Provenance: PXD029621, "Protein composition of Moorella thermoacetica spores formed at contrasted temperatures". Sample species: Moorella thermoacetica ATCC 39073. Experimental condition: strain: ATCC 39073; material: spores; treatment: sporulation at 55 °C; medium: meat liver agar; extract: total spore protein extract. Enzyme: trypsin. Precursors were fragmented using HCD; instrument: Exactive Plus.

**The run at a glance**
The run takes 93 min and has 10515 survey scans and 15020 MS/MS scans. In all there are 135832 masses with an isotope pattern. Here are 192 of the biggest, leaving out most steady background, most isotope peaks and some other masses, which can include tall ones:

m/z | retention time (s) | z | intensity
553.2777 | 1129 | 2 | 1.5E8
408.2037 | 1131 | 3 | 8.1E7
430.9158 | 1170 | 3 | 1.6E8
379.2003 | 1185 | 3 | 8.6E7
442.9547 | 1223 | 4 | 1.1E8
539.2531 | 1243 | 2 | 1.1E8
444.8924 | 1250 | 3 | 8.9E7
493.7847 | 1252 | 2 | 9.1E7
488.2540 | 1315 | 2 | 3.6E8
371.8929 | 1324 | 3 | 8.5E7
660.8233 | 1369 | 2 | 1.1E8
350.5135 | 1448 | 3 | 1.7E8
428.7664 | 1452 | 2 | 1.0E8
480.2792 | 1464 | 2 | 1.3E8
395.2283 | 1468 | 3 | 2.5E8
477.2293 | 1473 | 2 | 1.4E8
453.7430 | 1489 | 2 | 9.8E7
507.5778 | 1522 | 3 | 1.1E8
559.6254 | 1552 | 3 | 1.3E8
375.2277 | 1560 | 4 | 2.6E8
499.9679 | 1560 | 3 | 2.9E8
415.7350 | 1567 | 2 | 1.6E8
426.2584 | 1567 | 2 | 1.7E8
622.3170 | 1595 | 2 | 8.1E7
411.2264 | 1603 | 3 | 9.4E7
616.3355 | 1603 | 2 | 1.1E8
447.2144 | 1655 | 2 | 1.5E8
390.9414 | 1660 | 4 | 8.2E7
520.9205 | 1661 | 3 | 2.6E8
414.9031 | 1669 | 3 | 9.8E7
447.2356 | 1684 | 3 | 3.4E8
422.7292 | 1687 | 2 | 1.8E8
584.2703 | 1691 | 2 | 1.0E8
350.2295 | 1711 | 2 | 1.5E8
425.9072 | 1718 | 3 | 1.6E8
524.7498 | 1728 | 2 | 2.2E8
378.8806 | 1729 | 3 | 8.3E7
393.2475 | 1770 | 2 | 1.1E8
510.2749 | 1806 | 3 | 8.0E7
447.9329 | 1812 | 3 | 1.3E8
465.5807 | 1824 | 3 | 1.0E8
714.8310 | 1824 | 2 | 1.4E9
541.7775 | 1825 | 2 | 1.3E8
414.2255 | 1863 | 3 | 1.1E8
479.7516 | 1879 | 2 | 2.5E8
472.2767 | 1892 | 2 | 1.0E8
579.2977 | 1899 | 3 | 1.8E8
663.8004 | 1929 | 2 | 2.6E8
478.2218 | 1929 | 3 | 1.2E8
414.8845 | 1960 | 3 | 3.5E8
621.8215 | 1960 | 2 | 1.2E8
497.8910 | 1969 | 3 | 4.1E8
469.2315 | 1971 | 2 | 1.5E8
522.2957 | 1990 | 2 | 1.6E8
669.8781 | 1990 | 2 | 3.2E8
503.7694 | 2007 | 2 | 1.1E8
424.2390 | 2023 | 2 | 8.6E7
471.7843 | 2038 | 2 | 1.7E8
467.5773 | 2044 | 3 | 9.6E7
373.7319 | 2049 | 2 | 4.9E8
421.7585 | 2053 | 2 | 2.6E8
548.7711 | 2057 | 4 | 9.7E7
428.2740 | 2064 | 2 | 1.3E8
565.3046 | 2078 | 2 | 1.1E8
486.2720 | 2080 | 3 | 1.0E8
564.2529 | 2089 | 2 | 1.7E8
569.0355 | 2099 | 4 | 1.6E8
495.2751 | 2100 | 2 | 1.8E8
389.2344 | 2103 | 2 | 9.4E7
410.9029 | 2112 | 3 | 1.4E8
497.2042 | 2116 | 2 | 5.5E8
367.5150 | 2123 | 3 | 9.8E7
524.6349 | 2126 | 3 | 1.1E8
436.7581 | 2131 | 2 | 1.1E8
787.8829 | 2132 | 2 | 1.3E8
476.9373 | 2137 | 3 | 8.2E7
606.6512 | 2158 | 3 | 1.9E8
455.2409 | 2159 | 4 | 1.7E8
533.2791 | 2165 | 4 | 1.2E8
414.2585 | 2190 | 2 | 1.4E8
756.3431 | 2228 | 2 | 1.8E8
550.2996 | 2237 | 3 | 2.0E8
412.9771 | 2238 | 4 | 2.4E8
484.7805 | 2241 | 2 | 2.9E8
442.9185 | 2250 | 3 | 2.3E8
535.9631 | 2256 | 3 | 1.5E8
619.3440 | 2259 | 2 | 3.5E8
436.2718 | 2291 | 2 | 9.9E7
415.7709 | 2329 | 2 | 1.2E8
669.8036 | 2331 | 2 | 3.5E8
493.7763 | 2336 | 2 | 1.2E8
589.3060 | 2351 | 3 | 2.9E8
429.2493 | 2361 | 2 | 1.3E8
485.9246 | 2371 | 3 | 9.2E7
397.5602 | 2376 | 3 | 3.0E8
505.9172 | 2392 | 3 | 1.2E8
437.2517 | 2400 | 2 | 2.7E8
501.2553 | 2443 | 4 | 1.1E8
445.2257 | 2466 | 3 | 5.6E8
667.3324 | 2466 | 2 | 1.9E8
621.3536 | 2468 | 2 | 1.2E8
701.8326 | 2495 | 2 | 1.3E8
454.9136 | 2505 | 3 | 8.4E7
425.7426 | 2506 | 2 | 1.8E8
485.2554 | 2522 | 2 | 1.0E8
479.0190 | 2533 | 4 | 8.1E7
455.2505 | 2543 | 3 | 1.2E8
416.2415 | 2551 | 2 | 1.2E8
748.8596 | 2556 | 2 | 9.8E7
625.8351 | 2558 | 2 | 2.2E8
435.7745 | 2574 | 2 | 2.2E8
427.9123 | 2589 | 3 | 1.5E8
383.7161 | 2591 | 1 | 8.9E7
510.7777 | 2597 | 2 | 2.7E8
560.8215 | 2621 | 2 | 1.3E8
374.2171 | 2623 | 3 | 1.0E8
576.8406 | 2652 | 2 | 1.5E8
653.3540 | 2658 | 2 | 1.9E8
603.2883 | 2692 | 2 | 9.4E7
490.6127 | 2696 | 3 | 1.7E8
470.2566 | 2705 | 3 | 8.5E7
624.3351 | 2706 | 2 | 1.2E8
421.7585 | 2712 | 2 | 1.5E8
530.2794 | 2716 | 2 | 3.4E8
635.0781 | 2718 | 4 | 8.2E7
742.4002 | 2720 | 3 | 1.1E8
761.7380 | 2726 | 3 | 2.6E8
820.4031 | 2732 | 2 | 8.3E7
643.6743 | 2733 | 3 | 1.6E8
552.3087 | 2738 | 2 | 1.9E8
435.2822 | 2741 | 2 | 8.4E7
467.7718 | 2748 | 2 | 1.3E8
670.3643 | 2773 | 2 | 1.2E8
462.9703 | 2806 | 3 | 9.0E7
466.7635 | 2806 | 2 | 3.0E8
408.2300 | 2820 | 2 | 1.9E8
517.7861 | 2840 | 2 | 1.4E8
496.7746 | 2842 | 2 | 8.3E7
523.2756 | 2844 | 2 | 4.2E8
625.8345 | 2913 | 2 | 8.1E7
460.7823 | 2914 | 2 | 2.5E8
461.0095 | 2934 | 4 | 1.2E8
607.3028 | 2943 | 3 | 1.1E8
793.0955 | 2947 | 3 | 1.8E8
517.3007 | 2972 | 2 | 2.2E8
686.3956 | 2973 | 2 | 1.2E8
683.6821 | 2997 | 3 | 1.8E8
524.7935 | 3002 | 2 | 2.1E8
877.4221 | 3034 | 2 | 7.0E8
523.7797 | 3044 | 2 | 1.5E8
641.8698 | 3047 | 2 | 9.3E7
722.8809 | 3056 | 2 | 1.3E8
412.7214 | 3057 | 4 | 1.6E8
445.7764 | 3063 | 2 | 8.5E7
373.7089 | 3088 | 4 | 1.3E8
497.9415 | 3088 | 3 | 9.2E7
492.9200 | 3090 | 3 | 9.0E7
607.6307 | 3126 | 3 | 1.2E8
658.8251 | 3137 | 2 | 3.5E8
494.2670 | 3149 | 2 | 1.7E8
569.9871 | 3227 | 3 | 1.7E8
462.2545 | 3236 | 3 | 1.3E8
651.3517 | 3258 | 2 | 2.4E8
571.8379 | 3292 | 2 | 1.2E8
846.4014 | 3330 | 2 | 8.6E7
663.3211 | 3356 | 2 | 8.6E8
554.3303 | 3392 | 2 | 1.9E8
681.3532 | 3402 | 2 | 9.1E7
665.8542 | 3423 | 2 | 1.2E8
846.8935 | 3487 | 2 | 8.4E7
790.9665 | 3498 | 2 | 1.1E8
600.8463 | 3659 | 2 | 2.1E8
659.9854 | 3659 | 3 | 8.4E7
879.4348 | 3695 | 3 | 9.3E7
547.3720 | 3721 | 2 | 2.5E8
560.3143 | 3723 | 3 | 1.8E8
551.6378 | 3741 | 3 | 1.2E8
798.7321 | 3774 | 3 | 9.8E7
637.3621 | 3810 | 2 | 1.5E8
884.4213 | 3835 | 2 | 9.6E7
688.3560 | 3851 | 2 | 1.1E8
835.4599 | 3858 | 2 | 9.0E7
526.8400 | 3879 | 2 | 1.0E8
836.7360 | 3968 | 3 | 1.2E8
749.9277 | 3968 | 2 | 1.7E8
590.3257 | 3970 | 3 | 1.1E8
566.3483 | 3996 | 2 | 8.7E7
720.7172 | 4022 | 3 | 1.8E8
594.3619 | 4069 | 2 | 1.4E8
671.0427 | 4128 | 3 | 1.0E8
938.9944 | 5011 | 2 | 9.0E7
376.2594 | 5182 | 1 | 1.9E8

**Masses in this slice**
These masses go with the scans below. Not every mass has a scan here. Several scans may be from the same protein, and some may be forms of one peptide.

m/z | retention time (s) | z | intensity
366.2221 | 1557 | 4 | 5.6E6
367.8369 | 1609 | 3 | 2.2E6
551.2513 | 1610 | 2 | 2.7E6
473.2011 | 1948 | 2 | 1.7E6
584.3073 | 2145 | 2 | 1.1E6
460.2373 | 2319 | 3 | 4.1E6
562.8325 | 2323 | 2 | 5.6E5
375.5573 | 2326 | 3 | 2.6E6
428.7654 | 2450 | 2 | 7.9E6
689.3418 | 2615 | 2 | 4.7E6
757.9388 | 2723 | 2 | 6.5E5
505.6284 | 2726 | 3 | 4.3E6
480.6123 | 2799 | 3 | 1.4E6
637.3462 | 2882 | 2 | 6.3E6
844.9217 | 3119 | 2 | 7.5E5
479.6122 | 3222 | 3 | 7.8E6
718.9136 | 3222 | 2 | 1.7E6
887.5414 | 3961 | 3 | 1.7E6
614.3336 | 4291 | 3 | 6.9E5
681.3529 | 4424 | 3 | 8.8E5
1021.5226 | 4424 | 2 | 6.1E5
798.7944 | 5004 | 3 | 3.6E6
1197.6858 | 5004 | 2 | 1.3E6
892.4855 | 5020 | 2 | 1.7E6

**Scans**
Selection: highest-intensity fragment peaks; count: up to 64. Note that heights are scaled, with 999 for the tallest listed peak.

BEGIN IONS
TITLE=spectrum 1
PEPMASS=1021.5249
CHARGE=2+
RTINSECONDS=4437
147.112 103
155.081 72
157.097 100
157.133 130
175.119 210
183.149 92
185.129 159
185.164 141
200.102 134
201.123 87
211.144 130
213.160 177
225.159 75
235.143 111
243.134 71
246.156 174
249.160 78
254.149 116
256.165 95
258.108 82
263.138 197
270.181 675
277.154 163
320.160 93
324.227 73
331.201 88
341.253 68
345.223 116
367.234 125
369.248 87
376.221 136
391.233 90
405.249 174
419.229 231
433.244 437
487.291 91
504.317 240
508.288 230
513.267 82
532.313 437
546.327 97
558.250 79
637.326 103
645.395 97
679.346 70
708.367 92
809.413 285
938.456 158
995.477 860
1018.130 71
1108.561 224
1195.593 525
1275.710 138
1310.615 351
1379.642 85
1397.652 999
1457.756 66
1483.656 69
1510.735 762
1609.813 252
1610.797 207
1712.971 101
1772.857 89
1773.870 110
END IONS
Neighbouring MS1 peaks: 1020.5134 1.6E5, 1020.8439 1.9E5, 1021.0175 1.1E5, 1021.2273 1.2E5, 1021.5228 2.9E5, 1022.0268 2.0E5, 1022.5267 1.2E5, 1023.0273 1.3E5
Fragment ions: 175.119 -> y1 +R, 246.156 -> y2 +A, 345.223 -> y3 +V, 508.288 -> y4 +Y, 637.326 -> y5 +E, 708.367 -> y6 +A, 809.413 -> y7 +T, 938.456 -> y8 +E, 995.477 -> y9 +G, 1108.561 -> y10 +L, 1195.593 -> y11 +S, 1310.615 -> y12 +D, 1397.652 -> y13 +S, 1510.735 -> y14 +I, 1609.813 -> y15 +V, 1772.857 -> y16 +Y, 157.097 -> b2 +GV, 270.181 -> b3 +I, 433.244 -> b4 +Y, 532.313 -> b5 +V, 645.395 -> b6 +I, 1379.642 -> y13-H2O, 405.249 -> a4, 504.317 -> a5, 185.164 -> internal VI-CO, 201.123 -> internal IS, 213.160 -> internal VI, 235.143 -> internal YV-CO, 249.160 -> internal IY-CO, 263.138 -> internal YV, 277.154 -> internal IY, 376.221 -> internal VIY, 1773.870 -> y16 13C
Best hit: GVIYVISDSLGETAEYVAR
Probability correct: 99%
Source protein: Putative pyruvate, phosphate dikinase regulatory protein (Moth_0606, Q2RKV3)

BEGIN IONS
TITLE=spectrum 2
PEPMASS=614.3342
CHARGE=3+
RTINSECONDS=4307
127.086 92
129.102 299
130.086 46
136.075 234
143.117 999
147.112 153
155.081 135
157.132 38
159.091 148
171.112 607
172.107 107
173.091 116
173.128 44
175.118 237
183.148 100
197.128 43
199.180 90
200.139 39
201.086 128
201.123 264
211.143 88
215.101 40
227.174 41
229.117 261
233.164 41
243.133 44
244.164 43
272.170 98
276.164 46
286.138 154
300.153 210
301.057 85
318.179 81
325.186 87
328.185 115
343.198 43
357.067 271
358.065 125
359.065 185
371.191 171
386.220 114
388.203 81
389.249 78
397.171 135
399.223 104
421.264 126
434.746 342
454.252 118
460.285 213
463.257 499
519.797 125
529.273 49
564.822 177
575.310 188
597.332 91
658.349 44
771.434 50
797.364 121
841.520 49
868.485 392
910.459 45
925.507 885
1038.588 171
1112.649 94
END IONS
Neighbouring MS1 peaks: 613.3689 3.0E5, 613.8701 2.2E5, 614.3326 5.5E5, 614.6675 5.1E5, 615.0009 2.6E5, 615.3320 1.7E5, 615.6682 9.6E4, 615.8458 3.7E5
Fragment ions: 175.118 -> y1 +R, 276.164 -> y2 +T, 389.249 -> y3 +I, 460.285 -> y4 +A, 575.310 -> y5 +D, 771.434 -> y14²⁺, 171.112 -> b2 +GL, 300.153 -> b3 +E, 371.191 -> b4 +A, 868.485 -> b9, 143.117 -> a2, 343.198 -> a4, 286.138 -> internal AVD, 328.185 -> internal VDL, 399.223 -> internal AVDL
Best hit: GLEAVDLLGPLM(+57.02)DAITR
Probability correct: 40%
Alternative assignments: GLEAVD(+57.02)LLGPLMDAITR, probability 25%
Same sequence; the site is what is uncertain.
Source protein: Putative pyruvate, phosphate dikinase regulatory protein (Moth_0606, Q2RKV3), if the peptide is right

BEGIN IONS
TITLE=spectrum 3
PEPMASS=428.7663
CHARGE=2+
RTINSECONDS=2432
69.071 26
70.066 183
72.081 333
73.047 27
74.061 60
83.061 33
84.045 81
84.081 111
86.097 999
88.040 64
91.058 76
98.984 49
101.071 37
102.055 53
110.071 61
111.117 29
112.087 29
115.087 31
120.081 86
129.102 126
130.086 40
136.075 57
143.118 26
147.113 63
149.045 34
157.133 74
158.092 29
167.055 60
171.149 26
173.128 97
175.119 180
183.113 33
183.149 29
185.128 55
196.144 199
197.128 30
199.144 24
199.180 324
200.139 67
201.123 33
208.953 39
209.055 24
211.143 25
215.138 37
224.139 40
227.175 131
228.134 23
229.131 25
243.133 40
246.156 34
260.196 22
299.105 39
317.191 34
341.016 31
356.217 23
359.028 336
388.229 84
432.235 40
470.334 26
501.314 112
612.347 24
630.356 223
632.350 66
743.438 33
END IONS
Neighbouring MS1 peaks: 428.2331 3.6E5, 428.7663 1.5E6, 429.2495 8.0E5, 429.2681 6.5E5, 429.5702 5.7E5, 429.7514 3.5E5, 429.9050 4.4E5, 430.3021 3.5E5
Fragment ions: 175.119 -> y1 +R, 246.156 -> y2 +A, 317.191 -> y3 +A, 388.229 -> y4 +A, 501.314 -> y5 +L, 630.356 -> y6 +E, 743.438 -> y7 +L, 227.175 -> b2 +LL, 356.217 -> b3 +E, 158.092 -> y1-NH3, 229.131 -> y2-NH3, 612.347 -> y6-H2O, 199.180 -> a2, 157.133 -> internal LA-CO, 185.128 -> internal LA, 215.138 -> internal LE-CO, 243.133 -> internal LE, 84.045 -> imm(E-H2O), 86.097 -> imm(L/I), 102.055 -> imm(E), 112.087 -> imm(R-NH3)
Best hit: LLELAAAR
Probability correct: 99%
Source protein: Putative pyruvate, phosphate dikinase regulatory protein (Moth_0606, Q2RKV3)

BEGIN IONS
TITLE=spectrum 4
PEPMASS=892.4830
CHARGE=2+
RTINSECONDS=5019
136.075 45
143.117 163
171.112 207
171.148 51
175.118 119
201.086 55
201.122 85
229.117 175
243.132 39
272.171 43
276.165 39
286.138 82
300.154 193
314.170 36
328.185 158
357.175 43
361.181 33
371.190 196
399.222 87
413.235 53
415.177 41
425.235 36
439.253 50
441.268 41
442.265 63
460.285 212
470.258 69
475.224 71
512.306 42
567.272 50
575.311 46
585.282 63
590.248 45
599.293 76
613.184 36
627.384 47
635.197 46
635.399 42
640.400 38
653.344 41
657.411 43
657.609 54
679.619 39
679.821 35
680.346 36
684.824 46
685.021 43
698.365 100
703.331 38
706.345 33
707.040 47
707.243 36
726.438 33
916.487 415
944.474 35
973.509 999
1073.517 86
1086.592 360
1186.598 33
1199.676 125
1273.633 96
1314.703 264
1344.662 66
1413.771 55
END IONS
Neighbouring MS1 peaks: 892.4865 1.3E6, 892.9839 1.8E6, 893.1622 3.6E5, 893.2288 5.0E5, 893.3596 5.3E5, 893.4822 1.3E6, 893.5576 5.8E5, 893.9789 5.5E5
Fragment ions: 175.118 -> y1 +R, 276.165 -> y2 +T, 460.285 -> y4 +AI, 575.311 -> y5 +D, 706.345 -> y6 +M, 916.487 -> y8 +PL, 973.509 -> y9 +G, 1086.592 -> y10 +L, 1199.676 -> y11 +L, 1314.703 -> y12 +D, 1413.771 -> y13 +V, 171.112 -> b2 +GL, 300.154 -> b3 +E, 371.190 -> b4 +A, 470.258 -> b5 +V, 585.282 -> b6 +D, 698.365 -> b7 +L, 567.272 -> b6-H2O, 143.117 -> a2, 442.265 -> a5, 201.086 -> internal EA, 201.122 -> internal DL-CO, 229.117 -> internal DL, 243.132 -> internal LE, 286.138 -> internal AVD, 314.170 -> internal LEA, 328.185 -> internal VDL, 399.222 -> internal AVDL, 413.235 -> internal LEAV, 415.177 -> internal EAVD, 441.268 -> internal VDLL
Best hit: GLEAVDLLGPLMDAITR
Probability correct: 99%
Source protein: Putative pyruvate, phosphate dikinase regulatory protein (Moth_0606, Q2RKV3)

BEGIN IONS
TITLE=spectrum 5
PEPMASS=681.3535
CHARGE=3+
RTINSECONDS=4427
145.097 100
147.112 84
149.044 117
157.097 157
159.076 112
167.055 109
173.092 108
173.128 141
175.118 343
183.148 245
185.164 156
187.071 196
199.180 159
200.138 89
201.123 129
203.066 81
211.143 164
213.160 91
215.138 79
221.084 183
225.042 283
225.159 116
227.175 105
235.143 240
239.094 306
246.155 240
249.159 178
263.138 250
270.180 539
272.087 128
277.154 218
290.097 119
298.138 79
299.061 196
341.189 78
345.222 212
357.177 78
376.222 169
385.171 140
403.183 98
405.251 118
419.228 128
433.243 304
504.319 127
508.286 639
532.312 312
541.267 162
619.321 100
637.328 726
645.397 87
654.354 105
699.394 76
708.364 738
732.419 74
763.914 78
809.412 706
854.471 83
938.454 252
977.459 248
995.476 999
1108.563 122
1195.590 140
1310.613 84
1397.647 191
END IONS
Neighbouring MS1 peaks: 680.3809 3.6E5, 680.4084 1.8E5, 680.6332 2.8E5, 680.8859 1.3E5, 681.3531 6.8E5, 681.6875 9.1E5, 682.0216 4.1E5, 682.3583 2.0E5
Same neutral mass as scan 1, in a different charge state and at about the same time. Shared peaks include that scan's y6, y7, y8, y9, y10, y11, y12 and y13.
Fragment ions: 175.118 -> y1 +R, 246.155 -> y2 +A, 345.222 -> y3 +V, 508.286 -> y4 +Y, 637.328 -> y5 +E, 708.364 -> y6 +A, 809.412 -> y7 +T, 938.454 -> y8 +E, 995.476 -> y9 +G, 1108.563 -> y10 +L, 1195.590 -> y11 +S, 1310.613 -> y12 +D, 1397.647 -> y13 +S, 157.097 -> b2 +GV, 270.180 -> b3 +I, 433.243 -> b4 +Y, 532.312 -> b5 +V, 645.397 -> b6 +I, 619.321 -> y5-H2O, 977.459 -> y9-H2O, 405.251 -> a4, 504.319 -> a5, 145.097 -> internal TA-CO, 159.076 -> internal GE-CO, 173.092 -> internal TA, 173.128 -> internal IS-CO, 185.164 -> internal VI-CO, 187.071 -> internal GE, 201.123 -> internal IS, 203.066 -> internal SD, 213.160 -> internal VI, 235.143 -> internal YV-CO, 249.159 -> internal IY-CO, 263.138 -> internal YV, 272.087 -> internal SDS-H2O, 277.154 -> internal IY, 290.097 -> internal SDS, 376.222 -> internal VIY, 403.183 -> internal ISDS
Best hit: GVIYVISDSLGETAEYVAR
Probability correct: 99%
Source protein: Putative pyruvate, phosphate dikinase regulatory protein (Moth_0606, Q2RKV3)

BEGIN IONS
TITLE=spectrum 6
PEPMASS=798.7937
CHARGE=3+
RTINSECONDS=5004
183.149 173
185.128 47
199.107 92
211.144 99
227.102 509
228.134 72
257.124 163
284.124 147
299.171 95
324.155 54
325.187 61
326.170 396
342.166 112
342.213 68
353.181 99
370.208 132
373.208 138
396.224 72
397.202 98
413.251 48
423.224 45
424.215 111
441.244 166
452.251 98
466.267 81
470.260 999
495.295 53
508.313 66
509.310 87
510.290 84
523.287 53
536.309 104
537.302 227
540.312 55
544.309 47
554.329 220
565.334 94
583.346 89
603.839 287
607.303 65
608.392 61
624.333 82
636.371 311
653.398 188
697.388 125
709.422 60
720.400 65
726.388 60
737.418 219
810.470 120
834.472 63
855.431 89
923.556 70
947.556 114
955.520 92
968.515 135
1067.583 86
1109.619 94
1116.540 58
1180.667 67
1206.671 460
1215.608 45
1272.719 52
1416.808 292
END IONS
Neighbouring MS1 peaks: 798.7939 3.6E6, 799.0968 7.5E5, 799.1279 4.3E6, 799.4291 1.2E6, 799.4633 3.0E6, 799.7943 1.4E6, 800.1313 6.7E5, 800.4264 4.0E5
Fragment ions: 373.208 -> y3 +PEK, 470.260 -> y4 +P, 583.346 -> y5 +L, 697.388 -> y6 +N, 810.470 -> y7 +L, 923.556 -> y8 +L, 1109.619 -> y10 +GE, 1206.671 -> y11 +P, 603.839 -> y11²⁺, 1416.808 -> y13 +PL, 257.124 -> b3 +AAN, 370.208 -> b4 +L, 441.244 -> b5 +A, 554.329 -> b6 +L, 653.398 -> b7 +V, 452.251 -> y4-H2O, 565.334 -> y5-H2O, 353.181 -> b4-NH3, 424.215 -> b5-NH3, 537.302 -> b6-NH3, 636.371 -> b7-NH3, 342.213 -> a4, 413.251 -> a5, 183.149 -> internal PL-CO, 185.128 -> internal LA, 199.107 -> internal PE-CO, 211.144 -> internal PL, 227.102 -> internal PE, 228.134 -> internal NL, 284.124 -> internal PGE, 299.171 -> internal ANL, 324.155 -> internal PPE, 325.187 -> internal NLP, 326.170 -> internal VPE, 423.224 -> internal PEVP, 510.290 -> internal PGELL, 536.309 -> internal PEVPL, 624.333 -> internal PGELLN
Best hit: AANLALVPEVPLPGELLNLPPEK
Probability correct: 99%
Source protein: Putative pyruvate, phosphate dikinase regulatory protein (Moth_0606, Q2RKV3)

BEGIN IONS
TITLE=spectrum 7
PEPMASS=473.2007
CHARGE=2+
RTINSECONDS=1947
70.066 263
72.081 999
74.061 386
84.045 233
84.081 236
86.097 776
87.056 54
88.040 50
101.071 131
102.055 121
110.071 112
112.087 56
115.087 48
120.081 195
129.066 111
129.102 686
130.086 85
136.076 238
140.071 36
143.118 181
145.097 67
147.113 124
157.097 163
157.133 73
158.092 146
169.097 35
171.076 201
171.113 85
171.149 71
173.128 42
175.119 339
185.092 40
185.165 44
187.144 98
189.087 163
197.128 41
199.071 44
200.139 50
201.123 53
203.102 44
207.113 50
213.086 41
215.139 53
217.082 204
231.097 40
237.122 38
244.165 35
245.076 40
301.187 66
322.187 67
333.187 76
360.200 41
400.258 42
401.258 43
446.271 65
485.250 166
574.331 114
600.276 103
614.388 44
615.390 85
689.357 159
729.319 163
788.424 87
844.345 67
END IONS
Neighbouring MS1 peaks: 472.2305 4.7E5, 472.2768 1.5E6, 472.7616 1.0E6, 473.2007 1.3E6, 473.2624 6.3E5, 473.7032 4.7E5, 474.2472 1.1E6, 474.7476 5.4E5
Fragment ions: 175.119 -> y1 +R, 322.187 -> y2 +F, 485.250 -> y3 +Y, 600.276 -> y4 +D, 729.319 -> y5 +E, 844.345 -> y6 +D, 217.082 -> b2 +TD, 158.092 -> y1-NH3, 199.071 -> b2-H2O, 74.061 -> a1, 189.087 -> a2, 84.045 -> imm(E-H2O), 88.040 -> imm(D), 102.055 -> imm(E), 112.087 -> imm(R-NH3), 120.081 -> imm(F), 136.076 -> imm(Y)
Best hit: TDEDYFR
Probability correct: 99%
Source protein: Putative pyruvate, phosphate dikinase regulatory protein (Moth_0606, Q2RKV3)

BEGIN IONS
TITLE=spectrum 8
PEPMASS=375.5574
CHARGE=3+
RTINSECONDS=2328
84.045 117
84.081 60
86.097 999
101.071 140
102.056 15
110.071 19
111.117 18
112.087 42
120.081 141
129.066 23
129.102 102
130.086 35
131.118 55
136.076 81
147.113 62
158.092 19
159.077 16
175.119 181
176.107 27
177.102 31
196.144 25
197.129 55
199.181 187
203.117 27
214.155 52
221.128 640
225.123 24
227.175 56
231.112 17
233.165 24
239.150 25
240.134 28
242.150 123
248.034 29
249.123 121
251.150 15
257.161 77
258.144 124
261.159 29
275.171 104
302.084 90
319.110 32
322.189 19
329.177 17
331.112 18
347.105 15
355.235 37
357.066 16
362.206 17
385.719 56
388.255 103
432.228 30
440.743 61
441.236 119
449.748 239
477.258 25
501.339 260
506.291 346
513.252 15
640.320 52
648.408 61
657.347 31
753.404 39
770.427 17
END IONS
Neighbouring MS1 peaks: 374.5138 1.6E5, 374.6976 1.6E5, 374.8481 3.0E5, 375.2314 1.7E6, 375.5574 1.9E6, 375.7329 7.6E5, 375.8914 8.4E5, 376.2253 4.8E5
Fragment ions: 175.119 -> y1 +R, 657.347 -> y4 +YYR, 329.177 -> y4²⁺, 770.427 -> y5 +I, 385.719 -> y5²⁺, 449.748 -> y6²⁺ +Q, 506.291 -> y7²⁺ +L, 227.175 -> b2 +IL, 355.235 -> b3 +Q, 158.092 -> y1-NH3, 477.258 -> y3-NH3, 640.320 -> y4-NH3, 753.404 -> y5-NH3, 441.236 -> y6-NH3²⁺, 199.181 -> a2, 214.155 -> internal LQ-CO, 242.150 -> internal LQ, 84.045 -> imm(Q-NH3), 86.097 -> imm(L/I), 101.071 -> imm(Q), 112.087 -> imm(R-NH3), 136.076 -> imm(Y)
Best hit: ILQIYYRR
Probability correct: 99%
Source protein: Putative pyruvate, phosphate dikinase regulatory protein (Moth_0606, Q2RKV3)

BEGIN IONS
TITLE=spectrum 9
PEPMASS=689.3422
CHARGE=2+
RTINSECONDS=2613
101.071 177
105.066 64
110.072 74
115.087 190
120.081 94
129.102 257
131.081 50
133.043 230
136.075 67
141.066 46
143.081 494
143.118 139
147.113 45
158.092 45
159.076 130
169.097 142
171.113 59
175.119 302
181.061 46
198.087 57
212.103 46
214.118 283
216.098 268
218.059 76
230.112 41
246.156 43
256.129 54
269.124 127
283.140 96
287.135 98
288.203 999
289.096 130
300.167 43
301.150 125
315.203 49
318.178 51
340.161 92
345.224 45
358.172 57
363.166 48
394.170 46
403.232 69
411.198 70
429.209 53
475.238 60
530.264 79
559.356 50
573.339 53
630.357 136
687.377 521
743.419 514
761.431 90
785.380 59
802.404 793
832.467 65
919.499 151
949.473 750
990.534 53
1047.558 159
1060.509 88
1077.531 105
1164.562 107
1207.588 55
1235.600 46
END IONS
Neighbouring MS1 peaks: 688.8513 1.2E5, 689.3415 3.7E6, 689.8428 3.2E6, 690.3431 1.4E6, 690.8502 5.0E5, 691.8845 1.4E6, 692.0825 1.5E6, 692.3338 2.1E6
Fragment ions: 175.119 -> y1 +R, 288.203 -> y2 +I, 403.232 -> y3 +D, 573.339 -> y5 +GL, 630.357 -> y6 +G, 687.377 -> y7 +G, 802.404 -> y8 +D, 949.473 -> y9 +F, 475.238 -> y9²⁺, 1077.531 -> y10 +Q, 1164.562 -> y11 +S, 1235.600 -> y12 +A, 143.081 -> b2 +AA, 214.118 -> b3 +A, 301.150 -> b4 +S, 429.209 -> b5 +Q, 158.092 -> y1-NH3, 785.380 -> y8-NH3, 1060.509 -> y10-NH3, 530.264 -> y10-H2O²⁺, 283.140 -> b4-H2O, 411.198 -> b5-H2O, 115.087 -> a2, 131.081 -> internal AS-CO, 141.066 -> internal AS-H2O, 143.118 -> internal GL-CO, 159.076 -> internal AS, 171.113 -> internal GL, 198.087 -> internal SQ-H2O, 212.103 -> internal AAS-H2O, 216.098 -> internal SQ, 230.112 -> internal AAS, 269.124 -> internal ASQ-H2O, 287.135 -> internal ASQ, 358.172 -> internal AASQ, 363.166 -> internal SQF, 101.071 -> imm(Q), 120.081 -> imm(F)
Best hit: AAASQFDGGGLDIR
Probability correct: 99%
Source protein: Putative pyruvate, phosphate dikinase regulatory protein (Moth_0606, Q2RKV3)

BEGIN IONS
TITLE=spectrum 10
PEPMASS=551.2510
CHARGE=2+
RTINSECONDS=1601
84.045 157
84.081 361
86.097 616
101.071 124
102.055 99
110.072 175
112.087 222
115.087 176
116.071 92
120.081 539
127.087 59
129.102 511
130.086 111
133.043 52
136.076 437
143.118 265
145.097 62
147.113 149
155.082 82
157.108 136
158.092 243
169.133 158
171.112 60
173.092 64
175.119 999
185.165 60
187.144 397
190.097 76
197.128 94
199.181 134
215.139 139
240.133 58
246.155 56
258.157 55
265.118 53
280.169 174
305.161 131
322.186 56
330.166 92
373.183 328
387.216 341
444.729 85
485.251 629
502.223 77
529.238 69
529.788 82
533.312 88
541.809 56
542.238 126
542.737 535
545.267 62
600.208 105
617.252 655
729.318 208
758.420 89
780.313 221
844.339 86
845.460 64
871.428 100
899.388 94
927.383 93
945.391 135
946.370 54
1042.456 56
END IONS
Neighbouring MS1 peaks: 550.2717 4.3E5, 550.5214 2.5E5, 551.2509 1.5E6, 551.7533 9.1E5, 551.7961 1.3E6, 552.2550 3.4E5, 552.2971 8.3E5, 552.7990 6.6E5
Compared with scan 7, the neutral mass is about 156.10 Da heavier. Shared peaks include that scan's y1, y2, y3, y5 and y6. Moved by the same mass: that scan's b2 to 373.183 (b3 here).
Fragment ions: 175.119 -> y1 +R, 322.186 -> y2 +F, 485.251 -> y3 +Y, 729.318 -> y5 +ED, 844.339 -> y6 +D, 945.391 -> y7 +T, 258.157 -> b2 +RT, 373.183 -> b3 +D, 502.223 -> b4 +E, 617.252 -> b5 +D, 780.313 -> b6 +Y, 927.383 -> b7 +F, 157.108 -> y1-H2O, 158.092 -> y1-NH3, 305.161 -> y2-NH3, 899.388 -> a7, 542.238 -> p-H2O²⁺, 542.737 -> p-NH3²⁺, 84.045 -> imm(E-H2O), 102.055 -> imm(E), 112.087 -> imm(R-NH3), 120.081 -> imm(F), 136.076 -> imm(Y)
Best hit: RTDEDYFR
Probability correct: 99%
Source protein: Putative pyruvate, phosphate dikinase regulatory protein (Moth_0606, Q2RKV3)

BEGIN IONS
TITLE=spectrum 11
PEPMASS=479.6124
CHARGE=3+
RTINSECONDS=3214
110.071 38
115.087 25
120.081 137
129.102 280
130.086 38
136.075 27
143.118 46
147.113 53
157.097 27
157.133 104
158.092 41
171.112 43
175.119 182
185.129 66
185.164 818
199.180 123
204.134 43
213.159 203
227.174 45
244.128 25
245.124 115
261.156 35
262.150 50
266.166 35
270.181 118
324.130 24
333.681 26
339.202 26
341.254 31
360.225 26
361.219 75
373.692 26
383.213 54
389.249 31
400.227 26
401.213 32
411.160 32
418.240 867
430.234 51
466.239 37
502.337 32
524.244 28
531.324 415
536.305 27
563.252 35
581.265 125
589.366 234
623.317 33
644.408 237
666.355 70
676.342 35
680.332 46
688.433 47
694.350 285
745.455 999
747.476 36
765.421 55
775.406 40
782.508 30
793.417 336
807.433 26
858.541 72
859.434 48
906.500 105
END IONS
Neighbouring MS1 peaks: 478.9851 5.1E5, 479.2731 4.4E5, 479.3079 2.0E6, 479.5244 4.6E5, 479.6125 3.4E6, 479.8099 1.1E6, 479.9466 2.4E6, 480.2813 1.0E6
Fragment ions: 175.119 -> y1 +R, 262.150 -> y2 +S, 361.219 -> y3 +V, 418.240 -> y4 +G, 531.324 -> y5 +I, 266.166 -> y5²⁺, 644.408 -> y6 +L, 171.112 -> b2 +GL, 466.239 -> b5 +SHA, 581.265 -> b6 +D, 694.350 -> b7 +L, 793.417 -> b8 +V, 906.500 -> b9 +L, 158.092 -> y1-NH3, 245.124 -> y2-NH3, 400.227 -> y4-H2O, 401.213 -> y4-NH3, 563.252 -> b6-H2O, 676.342 -> b7-H2O, 775.406 -> b8-H2O, 143.118 -> a2, 666.355 -> a7, 765.421 -> a8, 129.102 -> internal GV-CO, 157.097 -> internal GV, 185.164 -> internal LV-CO, 199.180 -> internal LI-CO, 213.159 -> internal LV, 227.174 -> internal LI, 244.128 -> internal GVS, 270.181 -> internal IGV, 324.130 -> internal HAD, 411.160 -> internal SHAD, 110.071 -> imm(H)
Best hit: GLSHADLVLIGVSR
Probability correct: 99%
Source protein: Putative pyruvate, phosphate dikinase regulatory protein (Moth_0606, Q2RKV3)

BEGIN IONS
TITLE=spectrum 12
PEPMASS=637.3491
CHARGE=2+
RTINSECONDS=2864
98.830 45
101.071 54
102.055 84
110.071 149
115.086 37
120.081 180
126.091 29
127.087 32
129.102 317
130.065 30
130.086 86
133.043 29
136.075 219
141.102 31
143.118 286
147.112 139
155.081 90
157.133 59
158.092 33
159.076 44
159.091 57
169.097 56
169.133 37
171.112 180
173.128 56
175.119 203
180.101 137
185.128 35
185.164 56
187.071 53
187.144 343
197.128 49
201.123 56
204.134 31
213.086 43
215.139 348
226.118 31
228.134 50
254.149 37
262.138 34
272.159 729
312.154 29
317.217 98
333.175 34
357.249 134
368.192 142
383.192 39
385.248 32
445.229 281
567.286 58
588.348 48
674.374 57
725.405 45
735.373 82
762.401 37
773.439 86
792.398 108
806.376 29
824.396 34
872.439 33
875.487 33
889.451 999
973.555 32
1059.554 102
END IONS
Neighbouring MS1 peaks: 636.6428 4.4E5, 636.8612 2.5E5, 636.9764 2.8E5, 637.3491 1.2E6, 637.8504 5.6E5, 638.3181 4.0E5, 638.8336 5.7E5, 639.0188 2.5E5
Fragment ions: 175.119 -> y1 +R, 567.286 -> y5, 735.373 -> y7 +PA, 368.192 -> y7²⁺, 792.398 -> y8 +G, 889.451 -> y9 +P, 445.229 -> y9²⁺, 1059.554 -> y11 +GL, 215.139 -> b2 +TL, 272.159 -> b3 +G, 385.248 -> b4 +L, 158.092 -> y1-NH3, 197.128 -> b2-H2O, 254.149 -> b3-H2O, 187.144 -> a2, 357.249 -> a4, 127.087 -> internal PG-CO, 141.102 -> internal PA-CO, 143.118 -> internal LG-CO, 155.081 -> internal PG, 169.097 -> internal PA, 171.112 -> internal LG, 226.118 -> internal GPA, 136.075 -> imm(Y)
Best hit: TLGLPGPAGYATR
Probability correct: 99%
Source protein: Putative pyruvate, phosphate dikinase regulatory protein (Moth_0606, Q2RKV3)

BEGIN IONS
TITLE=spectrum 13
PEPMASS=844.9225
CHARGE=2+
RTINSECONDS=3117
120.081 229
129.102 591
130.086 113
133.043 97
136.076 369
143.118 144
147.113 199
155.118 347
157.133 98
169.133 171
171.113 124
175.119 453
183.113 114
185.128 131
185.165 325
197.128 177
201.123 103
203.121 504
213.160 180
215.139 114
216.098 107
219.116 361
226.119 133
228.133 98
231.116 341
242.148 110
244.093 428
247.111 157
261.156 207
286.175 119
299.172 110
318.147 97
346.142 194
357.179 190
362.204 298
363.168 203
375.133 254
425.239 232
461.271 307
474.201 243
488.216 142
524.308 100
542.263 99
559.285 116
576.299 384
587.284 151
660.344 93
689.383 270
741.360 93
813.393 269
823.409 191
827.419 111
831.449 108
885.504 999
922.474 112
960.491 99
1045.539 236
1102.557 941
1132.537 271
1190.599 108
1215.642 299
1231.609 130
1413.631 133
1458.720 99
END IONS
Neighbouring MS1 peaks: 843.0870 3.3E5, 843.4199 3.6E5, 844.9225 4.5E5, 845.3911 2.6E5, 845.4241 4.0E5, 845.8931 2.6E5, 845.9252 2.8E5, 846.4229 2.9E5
Fragment ions: 147.113 -> y1 +K, 261.156 -> y2 +N, 362.204 -> y3 +T, 461.271 -> y4 +V, 576.299 -> y5 +D, 689.383 -> y6 +I, 885.504 -> y8 +PV, 1045.539 -> y9 +C(+57.02), 1102.557 -> y10 +G, 1215.642 -> y11 +L, 1458.720 -> y13 +DQ, 231.116 -> b2 +VM, 346.142 -> b3 +D, 474.201 -> b4 +Q, 587.284 -> b5 +L, 129.102 -> y1-H2O, 130.086 -> y1-NH3, 203.121 -> a2, 318.147 -> a3, 143.118 -> internal LG-CO, 169.133 -> internal PV-CO, 171.113 -> internal LG, 183.113 -> internal VT-H2O, 185.165 -> internal VI-CO, 197.128 -> internal PV, 201.123 -> internal VT, 213.160 -> internal VI, 216.098 -> internal TN, 242.148 -> internal QL, 244.093 -> internal DQ, 299.172 -> internal QLG, 357.179 -> internal DQL, 375.133 -> internal MDQ, 425.239 -> internal PVID, 488.216 -> internal MDQL, 524.308 -> internal PVIDV, 133.043 -> imm(C(cam))
Best hit: VMDQLGC(+57.02)PVIDVTNK
Probability correct: 99%
Source protein: Putative pyruvate, phosphate dikinase regulatory protein (Moth_0606, Q2RKV3)

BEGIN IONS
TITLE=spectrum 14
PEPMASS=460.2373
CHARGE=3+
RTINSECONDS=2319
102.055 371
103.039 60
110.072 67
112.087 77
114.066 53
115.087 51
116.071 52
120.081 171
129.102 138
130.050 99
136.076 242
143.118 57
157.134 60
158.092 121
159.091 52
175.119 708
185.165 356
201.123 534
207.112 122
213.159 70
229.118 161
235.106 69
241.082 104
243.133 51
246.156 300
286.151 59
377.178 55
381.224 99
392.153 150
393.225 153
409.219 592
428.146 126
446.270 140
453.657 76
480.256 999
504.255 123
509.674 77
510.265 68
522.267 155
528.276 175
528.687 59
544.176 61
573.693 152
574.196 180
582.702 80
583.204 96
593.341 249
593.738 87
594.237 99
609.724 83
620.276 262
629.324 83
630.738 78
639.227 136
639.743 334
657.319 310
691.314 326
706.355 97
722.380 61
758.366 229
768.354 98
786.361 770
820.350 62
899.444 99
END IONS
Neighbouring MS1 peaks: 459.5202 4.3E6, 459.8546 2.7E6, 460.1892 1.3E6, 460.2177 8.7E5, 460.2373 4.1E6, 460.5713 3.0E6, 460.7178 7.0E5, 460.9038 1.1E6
Fragment ions: 175.119 -> y1 +R, 246.156 -> y2 +A, 409.219 -> y3 +Y, 480.256 -> y4 +A, 593.341 -> y5 +L, 722.380 -> y6 +E, 286.151 -> b2 +ER, 528.276 -> b4 +IE, 657.319 -> b5 +E, 786.361 -> b6 +E, 899.444 -> b7 +L, 158.092 -> y1-NH3, 381.224 -> b3-H2O, 510.265 -> b4-H2O, 768.354 -> b6-H2O, 102.055 -> a1, 629.324 -> a5, 758.366 -> a6, 207.112 -> internal AY-CO, 235.106 -> internal AY, 243.133 -> internal IE, 112.087 -> imm(R-NH3), 136.076 -> imm(Y)
Best hit: ERIEEELAYAR
Probability correct: 99%
Source protein: Putative pyruvate, phosphate dikinase regulatory protein (Moth_0606, Q2RKV3)

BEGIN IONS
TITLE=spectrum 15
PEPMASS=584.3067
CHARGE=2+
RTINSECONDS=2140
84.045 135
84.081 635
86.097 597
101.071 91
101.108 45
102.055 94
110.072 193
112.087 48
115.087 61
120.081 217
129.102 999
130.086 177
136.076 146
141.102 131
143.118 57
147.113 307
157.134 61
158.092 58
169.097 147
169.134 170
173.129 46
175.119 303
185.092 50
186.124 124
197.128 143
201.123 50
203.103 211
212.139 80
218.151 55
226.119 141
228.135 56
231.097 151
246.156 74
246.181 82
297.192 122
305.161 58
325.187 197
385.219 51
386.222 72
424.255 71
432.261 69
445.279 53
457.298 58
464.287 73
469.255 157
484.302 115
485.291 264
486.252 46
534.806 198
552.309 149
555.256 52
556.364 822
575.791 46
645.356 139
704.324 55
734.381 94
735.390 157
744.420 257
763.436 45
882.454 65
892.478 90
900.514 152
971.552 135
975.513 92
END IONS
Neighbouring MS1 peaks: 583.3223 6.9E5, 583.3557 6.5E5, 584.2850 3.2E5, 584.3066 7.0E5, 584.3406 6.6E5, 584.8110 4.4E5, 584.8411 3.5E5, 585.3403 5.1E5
Fragment ions: 147.113 -> y1 +K, 246.181 -> y2 +V, 464.287 -> y4 +FA, 763.436 -> y7 +AID, 892.478 -> y8 +E, 704.324 -> b6, 129.102 -> y1-H2O, 130.086 -> y1-NH3, 975.513 -> y9-CH4SO, 212.139 -> b2-CH4SO, 101.108 -> a1, 552.309 -> p-CH4SO²⁺, 575.791 -> p-NH3²⁺, 84.045 -> imm(E-H2O), 84.081 -> imm(K-NH3), 86.097 -> imm(L/I), 102.055 -> imm(E), 120.081 -> imm(F)
Best hit: KM(+15.99)EAIDFAVK
Probability correct: 99%
Source protein: Putative pyruvate, phosphate dikinase regulatory protein (Moth_0606, Q2RKV3)
Probably mixed in: VPAGVVAEVQAK, 2+, precursor 584.34. Ions: 197.128 -> b2, 218.151 -> y2, 325.187 -> b4, 424.255 -> b5, 445.279 -> y4, 645.356 -> y6, 744.420 -> y7, 900.514 -> y9, 971.552 -> y10

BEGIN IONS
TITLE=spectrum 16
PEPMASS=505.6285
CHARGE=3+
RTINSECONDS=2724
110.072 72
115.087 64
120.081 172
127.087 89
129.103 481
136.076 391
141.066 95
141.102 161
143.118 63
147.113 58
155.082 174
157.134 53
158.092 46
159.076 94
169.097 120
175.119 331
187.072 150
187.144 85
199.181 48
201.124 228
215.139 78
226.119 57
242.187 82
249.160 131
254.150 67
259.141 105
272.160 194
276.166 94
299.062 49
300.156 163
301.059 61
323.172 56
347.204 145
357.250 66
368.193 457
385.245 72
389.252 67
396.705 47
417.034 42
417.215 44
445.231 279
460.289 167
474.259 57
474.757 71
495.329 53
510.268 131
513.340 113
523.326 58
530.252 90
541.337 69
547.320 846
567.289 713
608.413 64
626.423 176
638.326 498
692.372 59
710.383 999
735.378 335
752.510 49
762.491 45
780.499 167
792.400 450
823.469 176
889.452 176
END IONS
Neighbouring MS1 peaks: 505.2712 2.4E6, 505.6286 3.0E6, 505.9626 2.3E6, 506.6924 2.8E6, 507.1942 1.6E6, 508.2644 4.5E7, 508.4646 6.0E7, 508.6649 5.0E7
Against scan 12, the neutral mass is about 241.18 Da heavier. Shared peaks include that scan's y1, y5, y7, y7²⁺, y8, y9 and y9²⁺. Shifted by that mass: scan 12's b3 to 513.340 (b5 here), b4 to 626.423 (b6 here).
Fragment ions: 175.119 -> y1 +R, 276.166 -> y2 +T, 347.204 -> y3 +A, 510.268 -> y4 +Y, 567.289 -> y5 +G, 638.326 -> y6 +A, 735.378 -> y7 +P, 368.193 -> y7²⁺, 792.400 -> y8 +G, 396.705 -> y8²⁺, 889.452 -> y9 +P, 445.231 -> y9²⁺, 242.187 -> b2 +LK, 513.340 -> b5 +TLG, 626.423 -> b6 +L, 780.499 -> b8 +PG, 158.092 -> y1-NH3, 259.141 -> y2-NH3, 495.329 -> b5-H2O, 608.413 -> b6-H2O, 762.491 -> b8-H2O, 127.087 -> internal PG-CO, 141.102 -> internal PA-CO, 155.082 -> internal PG, 169.097 -> internal PA, 187.144 -> internal TL-CO, 215.139 -> internal TL, 226.119 -> internal GPA, 254.150 -> internal TLG-H2O, 272.160 -> internal TLG, 323.172 -> internal PGPA, 385.245 -> internal TLGL, 136.076 -> imm(Y)
Best hit: LKTLGLPGPAGYATR
Probability correct: 98%
Source protein: Putative pyruvate, phosphate dikinase regulatory protein (Moth_0606, Q2RKV3)
Probably mixed in: ADIYSALTR, 2+, precursor 505.27. Ions: 187.072 -> b2, 300.156 -> b3, 389.252 -> y3, 460.289 -> y4, 547.320 -> y5, 710.383 -> y6, 823.469 -> y7

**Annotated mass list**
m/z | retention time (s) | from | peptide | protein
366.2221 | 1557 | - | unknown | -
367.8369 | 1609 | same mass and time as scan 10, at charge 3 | RTDEDYFR | Moth_0606
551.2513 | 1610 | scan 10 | RTDEDYFR | Moth_0606
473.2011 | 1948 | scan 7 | TDEDYFR | Moth_0606
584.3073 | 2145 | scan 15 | KM(+15.99)EAIDFAVK | Moth_0606
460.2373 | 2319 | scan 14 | ERIEEELAYAR | Moth_0606
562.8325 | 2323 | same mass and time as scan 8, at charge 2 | ILQIYYRR | Moth_0606
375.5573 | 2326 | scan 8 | ILQIYYRR | Moth_0606
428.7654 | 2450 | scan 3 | LLELAAAR | Moth_0606
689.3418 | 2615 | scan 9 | AAASQFDGGGLDIR | Moth_0606
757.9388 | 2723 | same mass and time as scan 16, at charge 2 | LKTLGLPGPAGYATR | Moth_0606
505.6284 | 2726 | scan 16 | LKTLGLPGPAGYATR | Moth_0606
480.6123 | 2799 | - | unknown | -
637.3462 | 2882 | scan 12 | TLGLPGPAGYATR | Moth_0606
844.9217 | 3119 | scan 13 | VMDQLGC(+57.02)PVIDVTNK | Moth_0606
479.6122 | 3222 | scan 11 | GLSHADLVLIGVSR | Moth_0606
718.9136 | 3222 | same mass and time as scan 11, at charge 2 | GLSHADLVLIGVSR | Moth_0606
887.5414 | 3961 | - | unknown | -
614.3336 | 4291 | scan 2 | GLEAVDLLGPLM(+57.02)DAITR (only a guess) | Moth_0606, if the peptide is right
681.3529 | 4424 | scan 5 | GVIYVISDSLGETAEYVAR | Moth_0606
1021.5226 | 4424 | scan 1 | GVIYVISDSLGETAEYVAR | Moth_0606
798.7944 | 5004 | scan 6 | AANLALVPEVPLPGELLNLPPEK | Moth_0606
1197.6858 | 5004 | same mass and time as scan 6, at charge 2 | AANLALVPEVPLPGELLNLPPEK | Moth_0606
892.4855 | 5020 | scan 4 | GLEAVDLLGPLMDAITR | Moth_0606

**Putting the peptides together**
- Scans 1, 3, 4, 5, 6, 7, 8, 9, 10, 11, 12, 13, 14, 15 and 16: 14 peptides of Putative pyruvate, phosphate dikinase regulatory protein (Moth_0606, Q2RKV3). These scans cover residues 26-58, 96-120, 135-152, 161-174, 191-213, 232-257, 259-273 and 282-289 of its 294 residues. Scan 2 may belong here too.